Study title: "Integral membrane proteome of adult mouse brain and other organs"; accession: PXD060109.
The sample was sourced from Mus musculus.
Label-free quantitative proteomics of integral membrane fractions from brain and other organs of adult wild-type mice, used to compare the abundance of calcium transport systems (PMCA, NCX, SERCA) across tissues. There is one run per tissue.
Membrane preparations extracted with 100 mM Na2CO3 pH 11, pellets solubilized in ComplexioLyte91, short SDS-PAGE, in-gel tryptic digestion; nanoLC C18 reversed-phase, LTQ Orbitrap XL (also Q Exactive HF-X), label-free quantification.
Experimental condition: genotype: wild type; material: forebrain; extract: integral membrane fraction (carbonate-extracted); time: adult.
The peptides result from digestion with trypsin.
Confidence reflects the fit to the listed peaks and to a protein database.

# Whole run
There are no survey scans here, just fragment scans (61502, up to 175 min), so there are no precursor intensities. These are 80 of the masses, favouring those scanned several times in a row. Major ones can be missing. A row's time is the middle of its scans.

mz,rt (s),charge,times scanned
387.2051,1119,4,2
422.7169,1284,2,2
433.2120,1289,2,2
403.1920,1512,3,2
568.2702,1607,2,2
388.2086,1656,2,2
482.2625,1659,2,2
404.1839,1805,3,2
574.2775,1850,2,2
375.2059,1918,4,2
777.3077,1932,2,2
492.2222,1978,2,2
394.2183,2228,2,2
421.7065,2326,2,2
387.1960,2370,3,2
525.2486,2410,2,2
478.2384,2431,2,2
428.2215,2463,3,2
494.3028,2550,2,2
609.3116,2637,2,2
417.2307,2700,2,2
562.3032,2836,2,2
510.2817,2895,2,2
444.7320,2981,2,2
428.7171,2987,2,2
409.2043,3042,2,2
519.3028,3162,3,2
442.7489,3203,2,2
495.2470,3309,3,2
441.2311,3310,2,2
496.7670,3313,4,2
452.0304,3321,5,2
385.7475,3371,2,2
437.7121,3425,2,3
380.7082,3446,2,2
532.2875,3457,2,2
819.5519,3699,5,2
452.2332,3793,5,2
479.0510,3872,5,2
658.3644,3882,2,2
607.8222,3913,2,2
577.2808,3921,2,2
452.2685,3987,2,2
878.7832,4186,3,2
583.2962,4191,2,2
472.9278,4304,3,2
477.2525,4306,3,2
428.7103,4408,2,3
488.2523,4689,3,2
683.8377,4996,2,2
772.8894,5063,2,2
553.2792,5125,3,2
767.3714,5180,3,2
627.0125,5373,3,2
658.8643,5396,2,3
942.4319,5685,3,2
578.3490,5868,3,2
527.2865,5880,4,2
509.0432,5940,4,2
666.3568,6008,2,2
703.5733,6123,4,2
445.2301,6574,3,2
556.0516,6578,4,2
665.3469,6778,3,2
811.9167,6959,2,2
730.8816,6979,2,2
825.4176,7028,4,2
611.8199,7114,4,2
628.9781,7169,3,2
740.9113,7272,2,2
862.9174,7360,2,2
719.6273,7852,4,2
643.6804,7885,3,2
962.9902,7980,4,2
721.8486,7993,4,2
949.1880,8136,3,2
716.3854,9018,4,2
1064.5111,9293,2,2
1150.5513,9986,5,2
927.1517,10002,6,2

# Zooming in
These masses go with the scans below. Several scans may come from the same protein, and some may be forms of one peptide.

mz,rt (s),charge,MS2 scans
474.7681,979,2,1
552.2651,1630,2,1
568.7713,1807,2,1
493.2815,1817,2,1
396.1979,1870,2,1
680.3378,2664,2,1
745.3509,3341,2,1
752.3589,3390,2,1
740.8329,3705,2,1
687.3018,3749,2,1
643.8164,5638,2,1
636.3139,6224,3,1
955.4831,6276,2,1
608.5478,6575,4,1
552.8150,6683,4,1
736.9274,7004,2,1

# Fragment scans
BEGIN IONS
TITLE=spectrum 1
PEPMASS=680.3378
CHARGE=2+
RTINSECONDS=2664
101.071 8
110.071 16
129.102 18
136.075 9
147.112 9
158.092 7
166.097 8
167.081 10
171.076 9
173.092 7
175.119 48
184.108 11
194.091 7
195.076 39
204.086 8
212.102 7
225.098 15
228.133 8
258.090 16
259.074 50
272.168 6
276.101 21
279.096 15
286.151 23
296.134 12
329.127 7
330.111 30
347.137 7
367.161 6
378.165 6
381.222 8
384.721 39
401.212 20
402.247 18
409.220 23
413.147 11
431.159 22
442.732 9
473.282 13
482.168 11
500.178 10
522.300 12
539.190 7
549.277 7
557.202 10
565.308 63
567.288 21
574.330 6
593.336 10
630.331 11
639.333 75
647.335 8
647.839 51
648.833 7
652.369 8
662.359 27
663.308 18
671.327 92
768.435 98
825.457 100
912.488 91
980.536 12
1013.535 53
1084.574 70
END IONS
Fragment matches:
  175.119 y1
  402.247 y4
  473.282 y5
  574.330 y6
  768.435 y8
  384.721 y8++
  825.457 y9
  912.488 y10
  1013.535 y11
  1084.574 y12
  276.101 b2
  347.137 b3
  158.092 y1-NH3
  212.102 b2-CH4SO
  258.090 b2-H2O
  259.074 b2-NH3
  329.127 b3-H2O
  330.111 b3-NH3
  431.159 b4-NH3
  101.071 a1
  671.327 precursor-H2O++
  173.092 internal AT
  228.133 internal GGL
What it could be:
* QM(+15.99)ATSGPPTAGGLR (0.99)

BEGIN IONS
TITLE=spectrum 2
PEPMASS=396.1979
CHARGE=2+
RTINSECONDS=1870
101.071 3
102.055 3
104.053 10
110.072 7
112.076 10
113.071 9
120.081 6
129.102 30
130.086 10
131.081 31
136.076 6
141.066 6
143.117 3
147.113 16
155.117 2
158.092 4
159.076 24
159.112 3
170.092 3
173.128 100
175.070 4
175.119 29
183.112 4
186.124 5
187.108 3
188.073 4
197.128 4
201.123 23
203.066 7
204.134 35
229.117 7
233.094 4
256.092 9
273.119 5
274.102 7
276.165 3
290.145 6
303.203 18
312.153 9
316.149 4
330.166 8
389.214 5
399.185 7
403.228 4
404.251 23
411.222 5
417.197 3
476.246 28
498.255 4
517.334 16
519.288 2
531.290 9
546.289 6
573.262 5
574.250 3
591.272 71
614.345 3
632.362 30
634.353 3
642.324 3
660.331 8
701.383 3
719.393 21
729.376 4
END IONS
Fragment matches:
  175.119 y1
  290.145 y2
  389.214 y3
  476.246 y4
  591.272 y5
  201.123 b2
  316.149 b3
  158.092 y1-NH3
  273.119 y2-NH3
  573.262 y5-H2O
  574.250 y5-NH3
  183.112 b2-H2O
  173.128 a2
What it could be:
* SLDSVDR (0.98)
Likely also present: ASDLTVGK, 2+, precursor 395.72. Ions: y1 147.113, b2 159.076, y2 204.134, b3 274.102, y3 303.203, y4 404.251, y5 517.334, y6 632.362, y7 719.393

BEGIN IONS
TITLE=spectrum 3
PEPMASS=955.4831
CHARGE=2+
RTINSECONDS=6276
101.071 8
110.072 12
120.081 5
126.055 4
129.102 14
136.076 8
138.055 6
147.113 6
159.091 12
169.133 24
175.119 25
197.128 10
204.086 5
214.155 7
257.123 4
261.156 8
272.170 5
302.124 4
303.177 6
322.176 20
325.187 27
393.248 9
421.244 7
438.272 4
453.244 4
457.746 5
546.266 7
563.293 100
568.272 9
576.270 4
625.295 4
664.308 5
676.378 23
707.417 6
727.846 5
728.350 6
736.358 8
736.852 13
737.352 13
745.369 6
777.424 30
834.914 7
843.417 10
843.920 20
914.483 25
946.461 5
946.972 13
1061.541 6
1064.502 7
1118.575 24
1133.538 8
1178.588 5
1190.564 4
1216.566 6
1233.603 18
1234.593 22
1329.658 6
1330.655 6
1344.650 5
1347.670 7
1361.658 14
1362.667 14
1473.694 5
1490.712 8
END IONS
Fragment matches:
  175.119 y1
  303.177 y2
  563.293 y4
  676.378 y5
  777.424 y6
  914.483 y7
  1118.575 y9
  1233.603 y10
  1361.658 y11
  745.369 y12++
  843.417 y14++
  322.176 b3
  421.244 b4
  1133.538 b10
  1234.593 b11
  1347.670 b12
  546.266 y4-NH3
  736.358 y12-H2O++
  736.852 y12-NH3++
  834.914 y14-NH3++
  1216.566 b11-H2O
  1329.658 b12-H2O
  197.128 a2
  393.248 a4
  946.972 precursor-NH3++
  257.123 internal QQ
  325.187 internal PVQ
  438.272 internal LPVQ
  453.244 internal PVQQ
  568.272 internal PVQQD
  625.295 internal PVQQDG
  101.071 imm. Q
  110.072 imm. H
  120.081 imm. F
  136.076 imm. Y
  737.352 y12-NH3++ iso1
  843.920 y14++ iso1
  1330.655 b12-H2O iso1
  1362.667 y11 iso1
What it could be:
* (-17.03)-QLPVQQDGFHTLPYQR (0.99)

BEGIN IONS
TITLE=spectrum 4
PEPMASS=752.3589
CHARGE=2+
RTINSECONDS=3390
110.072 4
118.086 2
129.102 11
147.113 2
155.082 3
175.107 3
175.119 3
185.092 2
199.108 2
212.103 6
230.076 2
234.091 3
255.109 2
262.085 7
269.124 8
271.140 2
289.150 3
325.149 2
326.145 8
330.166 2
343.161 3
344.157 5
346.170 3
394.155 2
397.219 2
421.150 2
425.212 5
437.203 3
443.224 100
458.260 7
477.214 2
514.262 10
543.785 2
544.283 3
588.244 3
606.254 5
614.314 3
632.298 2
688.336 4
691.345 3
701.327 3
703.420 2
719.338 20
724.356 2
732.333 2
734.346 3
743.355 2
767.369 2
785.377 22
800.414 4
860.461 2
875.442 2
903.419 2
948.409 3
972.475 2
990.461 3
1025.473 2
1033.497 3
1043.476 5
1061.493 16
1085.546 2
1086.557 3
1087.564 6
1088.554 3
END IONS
Fragment matches:
  118.086 y1
  175.107 y2
  289.150 y4
  346.170 y5
  443.224 y6
  514.262 y7
  785.377 y10
  262.085 b2
  477.214 b4
  606.254 b5
  719.338 b6
  903.419 b8
  990.461 b9
  1061.493 b10
  271.140 y4-H2O
  767.369 y10-H2O
  588.244 b5-H2O
  701.327 b6-H2O
  1043.476 b10-H2O
  234.091 a2
  691.345 a6
  1033.497 a10
  743.355 precursor-H2O++
  155.082 internal PG
  185.092 internal PS
  212.103 internal PGG
  269.124 internal PGGG
  326.145 internal PGGGG
  330.166 internal SEL
  343.161 internal PSSA
  458.260 internal KSEL
What it could be:
* SC(+71.04)KSELPSSAPGGGGV (0.70)

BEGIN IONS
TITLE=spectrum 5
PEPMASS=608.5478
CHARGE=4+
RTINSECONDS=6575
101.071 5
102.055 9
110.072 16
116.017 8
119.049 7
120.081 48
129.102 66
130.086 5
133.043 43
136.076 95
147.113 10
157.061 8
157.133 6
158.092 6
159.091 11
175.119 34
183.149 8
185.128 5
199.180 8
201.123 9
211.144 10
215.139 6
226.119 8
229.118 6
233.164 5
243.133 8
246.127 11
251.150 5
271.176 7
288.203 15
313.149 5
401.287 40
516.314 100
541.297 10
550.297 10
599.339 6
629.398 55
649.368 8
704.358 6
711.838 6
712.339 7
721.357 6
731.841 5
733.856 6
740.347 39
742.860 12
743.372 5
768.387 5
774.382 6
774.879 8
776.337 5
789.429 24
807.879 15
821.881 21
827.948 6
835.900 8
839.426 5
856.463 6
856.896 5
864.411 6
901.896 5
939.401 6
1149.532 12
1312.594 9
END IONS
Fragment matches:
  175.119 y1
  288.203 y2
  401.287 y3
  516.314 y4
  629.398 y5
  789.429 y6
  835.900 y13++
  864.411 y14++
  541.297 b5
  704.358 b6
  711.838 b12++
  740.347 b13++
  821.881 b14++
  901.896 b15++
  158.092 y1-NH3
  271.176 y2-NH3
  313.149 b3-H2O
  743.372 b7-H2O
  731.841 b13-NH3++
  183.149 internal PL-CO
  201.123 internal ID-CO
  211.144 internal PL
  229.118 internal ID
  102.055 imm. E
  120.081 imm. F
  133.043 imm. C(cam)
  136.076 imm. Y
  712.339 b12++ iso1
What it could be:
* SDKPLYGNDRFEGYC(+57.02)IDLLR (0.99)

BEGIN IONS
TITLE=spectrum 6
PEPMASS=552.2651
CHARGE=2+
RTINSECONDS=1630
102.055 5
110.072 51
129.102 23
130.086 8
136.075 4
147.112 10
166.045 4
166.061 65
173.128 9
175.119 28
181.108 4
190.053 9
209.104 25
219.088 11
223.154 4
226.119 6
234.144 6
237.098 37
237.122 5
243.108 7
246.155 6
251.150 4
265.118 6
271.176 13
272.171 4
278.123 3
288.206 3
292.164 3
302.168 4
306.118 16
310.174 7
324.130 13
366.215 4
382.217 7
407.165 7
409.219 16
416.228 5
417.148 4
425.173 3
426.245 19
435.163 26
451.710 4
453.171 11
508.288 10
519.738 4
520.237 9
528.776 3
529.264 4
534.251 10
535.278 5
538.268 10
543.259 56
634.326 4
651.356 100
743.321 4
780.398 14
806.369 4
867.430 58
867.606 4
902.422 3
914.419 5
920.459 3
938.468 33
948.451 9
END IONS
Fragment matches:
  175.119 y1
  272.171 y2
  426.245 y4
  651.356 y6
  780.398 y7
  867.430 y8
  938.468 y9
  166.061 b1
  237.098 b2
  324.130 b3
  453.171 b4
  409.219 y4-NH3
  634.326 y6-NH3
  920.459 y9-H2O
  219.088 b2-H2O
  306.118 b3-H2O
  435.163 b4-H2O
  209.104 a2
  543.259 precursor-H2O++
  226.119 internal PQ
  102.055 imm. E
  110.072 imm. H
What it could be:
* (+27.99)-HASEPQPGPR (0.90)

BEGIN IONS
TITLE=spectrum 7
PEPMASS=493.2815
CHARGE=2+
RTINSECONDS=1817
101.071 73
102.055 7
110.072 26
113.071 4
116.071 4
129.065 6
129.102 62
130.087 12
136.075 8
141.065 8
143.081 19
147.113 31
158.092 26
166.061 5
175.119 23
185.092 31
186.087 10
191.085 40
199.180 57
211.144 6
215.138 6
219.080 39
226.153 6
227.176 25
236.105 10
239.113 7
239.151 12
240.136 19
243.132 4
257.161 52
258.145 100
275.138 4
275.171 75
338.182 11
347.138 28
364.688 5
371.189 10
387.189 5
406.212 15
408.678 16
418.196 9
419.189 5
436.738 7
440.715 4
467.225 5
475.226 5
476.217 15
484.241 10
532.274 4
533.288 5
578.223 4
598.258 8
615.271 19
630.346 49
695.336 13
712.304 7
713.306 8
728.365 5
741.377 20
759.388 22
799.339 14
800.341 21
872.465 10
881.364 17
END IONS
Fragment matches:
  147.113 y1
  533.288 y4
  630.346 y5
  759.388 y6
  872.465 y7
  436.738 y7++
  227.176 b2
  129.102 y1-H2O
  130.087 y1-NH3
  258.145 y2-H2O
  387.189 y3-H2O
  741.377 y6-H2O
  371.189 y6-H2O++
  199.180 a2
  484.241 internal EPKE
  102.055 imm. E
What it could be:
* LLEPKEEK (0.99)

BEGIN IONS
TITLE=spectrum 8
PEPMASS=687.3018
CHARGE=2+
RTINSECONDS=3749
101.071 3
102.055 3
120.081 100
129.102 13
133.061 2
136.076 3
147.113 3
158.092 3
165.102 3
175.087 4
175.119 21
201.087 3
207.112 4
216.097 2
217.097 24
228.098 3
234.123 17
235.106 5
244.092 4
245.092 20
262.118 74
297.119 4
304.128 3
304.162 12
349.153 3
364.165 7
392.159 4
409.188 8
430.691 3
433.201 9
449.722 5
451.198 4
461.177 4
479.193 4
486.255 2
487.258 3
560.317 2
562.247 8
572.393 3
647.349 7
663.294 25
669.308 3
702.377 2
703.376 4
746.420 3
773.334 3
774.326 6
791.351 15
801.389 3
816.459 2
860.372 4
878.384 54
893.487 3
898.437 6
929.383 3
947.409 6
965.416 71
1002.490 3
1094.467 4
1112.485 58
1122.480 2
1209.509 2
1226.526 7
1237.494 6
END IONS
Fragment matches:
  175.119 y1
  304.162 y2
  433.201 y3
  562.247 y4
  663.294 y5
  791.351 y6
  878.384 y7
  965.416 y8
  1112.485 y9
  1226.526 y10
  262.118 b2
  409.188 b3
  158.092 y1-NH3
  773.334 y6-H2O
  774.326 y6-NH3
  860.372 y7-H2O
  430.691 y7-H2O++
  947.409 y8-H2O
  1094.467 y9-H2O
  1209.509 y10-NH3
  245.092 b2-NH3
  392.159 b3-NH3
  479.193 b4-NH3
  234.123 a2
  207.112 internal FS-CO
  216.097 internal SQ
  217.097 internal FS-H2O
  235.106 internal FS
  349.153 internal NFS
  101.071 imm. Q
  102.055 imm. E
  120.081 imm. F
What it could be:
* FNFSSQTEEER (0.99)

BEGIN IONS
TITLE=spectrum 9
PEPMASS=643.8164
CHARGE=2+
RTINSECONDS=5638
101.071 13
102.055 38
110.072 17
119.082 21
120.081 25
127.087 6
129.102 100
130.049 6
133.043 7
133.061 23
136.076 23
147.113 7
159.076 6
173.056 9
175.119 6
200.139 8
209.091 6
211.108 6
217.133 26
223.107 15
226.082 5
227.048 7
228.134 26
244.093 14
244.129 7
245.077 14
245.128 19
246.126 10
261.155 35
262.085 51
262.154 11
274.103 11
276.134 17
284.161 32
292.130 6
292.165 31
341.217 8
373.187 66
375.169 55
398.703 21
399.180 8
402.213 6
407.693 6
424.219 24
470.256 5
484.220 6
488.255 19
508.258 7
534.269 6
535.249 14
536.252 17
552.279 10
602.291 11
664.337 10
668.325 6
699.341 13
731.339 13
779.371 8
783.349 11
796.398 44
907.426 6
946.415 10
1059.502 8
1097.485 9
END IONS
Fragment matches:
  147.113 y1
  668.325 y6
  783.349 y7
  946.415 y8
  1059.502 y9
  228.134 b2
  341.217 b3
  129.102 y1-H2O
  211.108 b2-NH3
  200.139 a2
  102.055 imm. E
  120.081 imm. F
  136.076 imm. Y
What it could be:
* INLYDSFEASK (0.90)
Likely also present: TC(+57.02)LLNETGDEPFQYKN, 3+, precursor 643.63. Ions: y1 133.061, y2 261.155, b2 262.085, b3 375.169, y3 424.219, b4 488.255, y4 552.279, y5 699.341, b6 731.339, y6 796.398, y9 1097.485

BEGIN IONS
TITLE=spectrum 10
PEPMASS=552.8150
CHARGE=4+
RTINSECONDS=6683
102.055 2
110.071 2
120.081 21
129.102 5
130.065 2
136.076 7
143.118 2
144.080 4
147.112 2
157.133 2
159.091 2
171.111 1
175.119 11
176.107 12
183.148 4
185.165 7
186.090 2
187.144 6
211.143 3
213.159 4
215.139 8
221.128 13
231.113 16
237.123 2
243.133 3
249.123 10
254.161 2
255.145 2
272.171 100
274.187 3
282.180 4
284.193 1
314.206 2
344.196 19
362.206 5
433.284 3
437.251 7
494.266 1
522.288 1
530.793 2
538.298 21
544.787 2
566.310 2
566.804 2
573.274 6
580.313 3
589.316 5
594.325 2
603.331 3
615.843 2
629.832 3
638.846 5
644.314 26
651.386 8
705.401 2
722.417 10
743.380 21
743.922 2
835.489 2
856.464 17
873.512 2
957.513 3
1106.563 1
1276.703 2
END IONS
Fragment matches:
  175.119 y1
  274.187 y2
  437.251 y3
  538.298 y4
  651.386 y5
  722.417 y6
  835.489 y7
  243.133 b2
  1106.563 b10
  603.331 b11++
  1276.703 b12
  638.846 b12++
  743.922 b14++
  705.401 y6-NH3
  544.787 b10-H2O++
  594.325 b11-H2O++
  629.832 b12-H2O++
  102.055 a1
  215.139 a2
  282.180 internal APL
  110.071 imm. H
  136.076 imm. Y
What it could be:
* ELIDHKADLAVAPLAITYVR (0.99)

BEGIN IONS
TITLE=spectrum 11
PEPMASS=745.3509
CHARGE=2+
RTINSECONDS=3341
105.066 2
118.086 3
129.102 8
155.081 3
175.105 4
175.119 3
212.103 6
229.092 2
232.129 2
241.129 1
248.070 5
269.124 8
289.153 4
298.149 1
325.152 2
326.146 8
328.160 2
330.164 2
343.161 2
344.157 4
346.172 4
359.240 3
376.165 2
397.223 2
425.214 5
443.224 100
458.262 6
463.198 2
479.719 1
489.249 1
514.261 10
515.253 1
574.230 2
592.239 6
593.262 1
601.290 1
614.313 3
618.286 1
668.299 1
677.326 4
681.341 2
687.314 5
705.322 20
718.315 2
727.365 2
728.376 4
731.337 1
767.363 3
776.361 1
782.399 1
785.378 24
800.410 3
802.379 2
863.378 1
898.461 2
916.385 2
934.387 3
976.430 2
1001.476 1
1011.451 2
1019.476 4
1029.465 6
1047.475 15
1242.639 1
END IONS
Fragment matches:
  118.086 y1
  232.129 y3
  289.153 y4
  346.172 y5
  443.224 y6
  514.261 y7
  601.290 y8
  785.378 y10
  898.461 y11
  1242.639 y14
  248.070 b2
  376.165 b3
  463.198 b4
  592.239 b5
  705.322 b6
  802.379 b7
  976.430 b9
  1047.475 b10
  767.363 y10-H2O
  574.230 b5-H2O
  687.314 b6-H2O
  479.719 b9-H2O++
  1029.465 b10-H2O
  677.326 a6
  1019.476 a10
  155.081 internal PG
  212.103 internal PGG
  229.092 internal GGGG
  269.124 internal PGGG
  326.146 internal PGGGG
  330.164 internal SEL
  343.161 internal PSSA
  458.262 internal KSEL
What it could be:
* SC(+57.02)KSELPSSAPGGGGV (0.99)

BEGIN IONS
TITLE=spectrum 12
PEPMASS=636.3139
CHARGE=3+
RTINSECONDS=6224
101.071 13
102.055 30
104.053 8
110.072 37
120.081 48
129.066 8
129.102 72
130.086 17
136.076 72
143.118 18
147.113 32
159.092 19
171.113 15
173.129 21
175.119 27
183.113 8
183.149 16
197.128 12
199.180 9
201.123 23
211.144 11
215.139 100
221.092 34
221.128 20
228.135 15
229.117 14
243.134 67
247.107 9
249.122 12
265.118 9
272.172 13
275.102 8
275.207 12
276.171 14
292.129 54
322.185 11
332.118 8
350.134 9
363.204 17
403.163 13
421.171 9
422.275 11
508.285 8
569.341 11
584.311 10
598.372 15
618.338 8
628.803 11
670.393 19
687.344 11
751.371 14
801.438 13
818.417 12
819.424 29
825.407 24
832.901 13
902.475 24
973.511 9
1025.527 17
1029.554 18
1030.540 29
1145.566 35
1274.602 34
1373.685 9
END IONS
Fragment matches:
  147.113 y1
  275.207 y2
  422.275 y3
  569.341 y4
  670.393 y5
  801.438 y6
  902.475 y7
  973.511 y8
  1030.540 y9
  1145.566 y10
  1274.602 y11
  1373.685 y12
  687.344 y12++
  751.371 y14++
  832.901 y15++
  243.134 b2
  129.102 y1-H2O
  130.086 y1-NH3
  628.803 y11-H2O++
  215.139 a2
  101.071 internal GA-CO
  129.066 internal GA
  143.118 internal AV-CO
  171.113 internal AV
  201.123 internal VE-CO
  221.092 internal YG
  221.128 internal TF-CO
  228.135 internal GAV
  229.117 internal VE
  249.122 internal TF
  276.171 internal FK
  292.129 internal YGA
  350.134 internal EYG
  421.171 internal EYGA
  102.055 imm. E
  104.053 imm. M
  120.081 imm. F
  136.076 imm. Y
What it could be:
* IEYGAVEDGATMTFFKK (0.99)

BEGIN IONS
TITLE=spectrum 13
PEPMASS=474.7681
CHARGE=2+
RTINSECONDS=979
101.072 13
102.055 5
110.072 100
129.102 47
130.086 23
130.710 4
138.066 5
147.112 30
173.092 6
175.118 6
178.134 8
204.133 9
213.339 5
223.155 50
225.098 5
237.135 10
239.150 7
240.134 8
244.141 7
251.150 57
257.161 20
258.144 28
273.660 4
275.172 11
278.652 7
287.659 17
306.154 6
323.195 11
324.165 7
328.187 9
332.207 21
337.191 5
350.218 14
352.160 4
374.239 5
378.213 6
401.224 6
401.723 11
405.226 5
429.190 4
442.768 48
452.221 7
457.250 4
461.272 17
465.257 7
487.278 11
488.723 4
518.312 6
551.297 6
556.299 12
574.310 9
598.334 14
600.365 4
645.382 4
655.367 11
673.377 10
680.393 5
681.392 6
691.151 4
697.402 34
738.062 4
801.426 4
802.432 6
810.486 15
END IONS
Fragment matches: none made
What it could be: no confident match

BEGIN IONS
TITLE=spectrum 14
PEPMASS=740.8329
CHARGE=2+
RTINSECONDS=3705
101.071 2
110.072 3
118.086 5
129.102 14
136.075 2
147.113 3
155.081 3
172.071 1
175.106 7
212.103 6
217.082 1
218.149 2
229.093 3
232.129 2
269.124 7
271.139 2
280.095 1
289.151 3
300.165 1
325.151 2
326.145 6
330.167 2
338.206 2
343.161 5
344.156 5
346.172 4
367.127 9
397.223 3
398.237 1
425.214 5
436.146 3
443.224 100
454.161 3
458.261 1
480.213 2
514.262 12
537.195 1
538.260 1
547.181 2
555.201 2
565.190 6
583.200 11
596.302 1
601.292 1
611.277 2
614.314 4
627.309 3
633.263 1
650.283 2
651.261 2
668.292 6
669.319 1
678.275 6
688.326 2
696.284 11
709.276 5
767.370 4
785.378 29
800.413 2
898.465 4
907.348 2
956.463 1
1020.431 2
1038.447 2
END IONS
Fragment matches: none made
What it could be: not identified

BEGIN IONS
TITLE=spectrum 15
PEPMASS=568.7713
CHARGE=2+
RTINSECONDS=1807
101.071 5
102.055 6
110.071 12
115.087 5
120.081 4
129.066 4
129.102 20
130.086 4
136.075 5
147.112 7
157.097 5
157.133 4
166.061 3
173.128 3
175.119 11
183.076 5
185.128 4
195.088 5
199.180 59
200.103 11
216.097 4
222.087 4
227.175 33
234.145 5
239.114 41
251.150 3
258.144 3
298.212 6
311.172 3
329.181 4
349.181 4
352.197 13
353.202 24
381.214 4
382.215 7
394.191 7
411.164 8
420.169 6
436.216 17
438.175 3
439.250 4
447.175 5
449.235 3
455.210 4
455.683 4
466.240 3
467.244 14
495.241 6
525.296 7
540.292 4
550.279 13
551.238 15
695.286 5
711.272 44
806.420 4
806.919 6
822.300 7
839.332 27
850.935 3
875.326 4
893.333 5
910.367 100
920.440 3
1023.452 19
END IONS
Fragment matches:
  175.119 y1
  349.181 y3
  436.216 y4
  551.238 y5
  711.272 y6
  839.332 y7
  420.169 y7++
  910.367 y8
  455.683 y8++
  1023.452 y9
  227.175 b2
  298.212 b3
  822.300 y7-NH3
  411.164 y7-H2O++
  893.333 y8-NH3
  447.175 y8-NH3++
  199.180 a2
  157.133 internal LA-CO
  185.128 internal LA
  200.103 internal AQ
  101.071 imm. Q
What it could be:
* ILAQC(+57.02)DSSSR (0.99)

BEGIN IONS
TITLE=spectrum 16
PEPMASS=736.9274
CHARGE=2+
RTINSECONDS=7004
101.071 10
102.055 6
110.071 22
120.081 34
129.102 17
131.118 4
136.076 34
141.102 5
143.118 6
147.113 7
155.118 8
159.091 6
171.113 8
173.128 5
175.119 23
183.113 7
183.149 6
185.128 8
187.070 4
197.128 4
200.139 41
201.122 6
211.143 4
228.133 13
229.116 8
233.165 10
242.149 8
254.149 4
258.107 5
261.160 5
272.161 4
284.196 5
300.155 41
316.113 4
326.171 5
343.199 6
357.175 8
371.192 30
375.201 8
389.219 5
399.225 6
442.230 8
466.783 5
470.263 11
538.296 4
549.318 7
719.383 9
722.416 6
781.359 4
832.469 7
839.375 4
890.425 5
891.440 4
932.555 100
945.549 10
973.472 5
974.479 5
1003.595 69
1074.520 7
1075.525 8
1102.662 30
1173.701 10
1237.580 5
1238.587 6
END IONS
Relative to scan 10, the neutral mass is about 735.39 Da lighter. The peaks in common include that scan's y1, y4 and y6.
Fragment matches:
  175.119 y1
  538.296 y4
  722.416 y6
  932.555 y8
  466.783 y8++
  1003.595 y9
  1102.662 y10
  1173.701 y11
  187.070 b2
  300.155 b3
  371.192 b4
  470.263 b5
  272.161 a3
  343.199 a4
  143.118 internal AV-CO
  171.113 internal AV
  183.149 internal PL-CO
  185.128 internal LA
  201.122 internal DL-CO
  211.143 internal PL
  229.116 internal DL
  242.149 internal AVA
  284.196 internal LAV
  399.225 internal DLAV
  136.076 imm. Y
What it could be:
* ADLAVAPLAITYVR (0.99)

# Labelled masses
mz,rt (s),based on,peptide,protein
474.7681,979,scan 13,unlabelled,-
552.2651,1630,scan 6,(+27.99)-HASEPQPGPR,Dlgap3
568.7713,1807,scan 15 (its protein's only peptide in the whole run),ILAQC(+57.02)DSSSR,Shank3 (or a close relative) (rests on one peptide)
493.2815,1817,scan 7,LLEPKEEK,Dlgap3
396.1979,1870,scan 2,SLDSVDR,Dlgap3
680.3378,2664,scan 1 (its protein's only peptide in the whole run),QM(+15.99)ATSGPPTAGGLR,Svip (rests on one peptide)
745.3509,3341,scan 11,SC(+57.02)KSELPSSAPGGGGV,Fxyd7
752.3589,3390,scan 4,SC(+71.04)KSELPSSAPGGGGV (uncertain),"Fxyd7, if the peptide is right"
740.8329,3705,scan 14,unlabelled,-
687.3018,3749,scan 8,FNFSSQTEEER,Slc13a5
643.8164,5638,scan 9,INLYDSFEASK,Grik2
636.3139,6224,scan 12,IEYGAVEDGATMTFFKK,Grik2
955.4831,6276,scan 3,(-17.03)-QLPVQQDGFHTLPYQR,Dlgap3
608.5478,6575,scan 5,SDKPLYGNDRFEGYC(+57.02)IDLLR,Grik2
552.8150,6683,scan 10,ELIDHKADLAVAPLAITYVR,Grik2
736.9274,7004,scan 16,ADLAVAPLAITYVR,Grik2

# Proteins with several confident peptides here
- Scans 2, 3, 6 and 7: 4 peptides of Disks large-associated protein 3 (Dlgap3, Q6PFD5). These scans cover residues 129-144, 710-719, 901-908 and 930-936 of its 977 residues.
- Scans 5, 9, 10, 12 and 16: 5 peptides of Glutamate receptor ionotropic, kainate 2 (Grik2, P39087). These scans cover residues 83-93, 449-468, 504-523 and 680-696 of its 908 residues.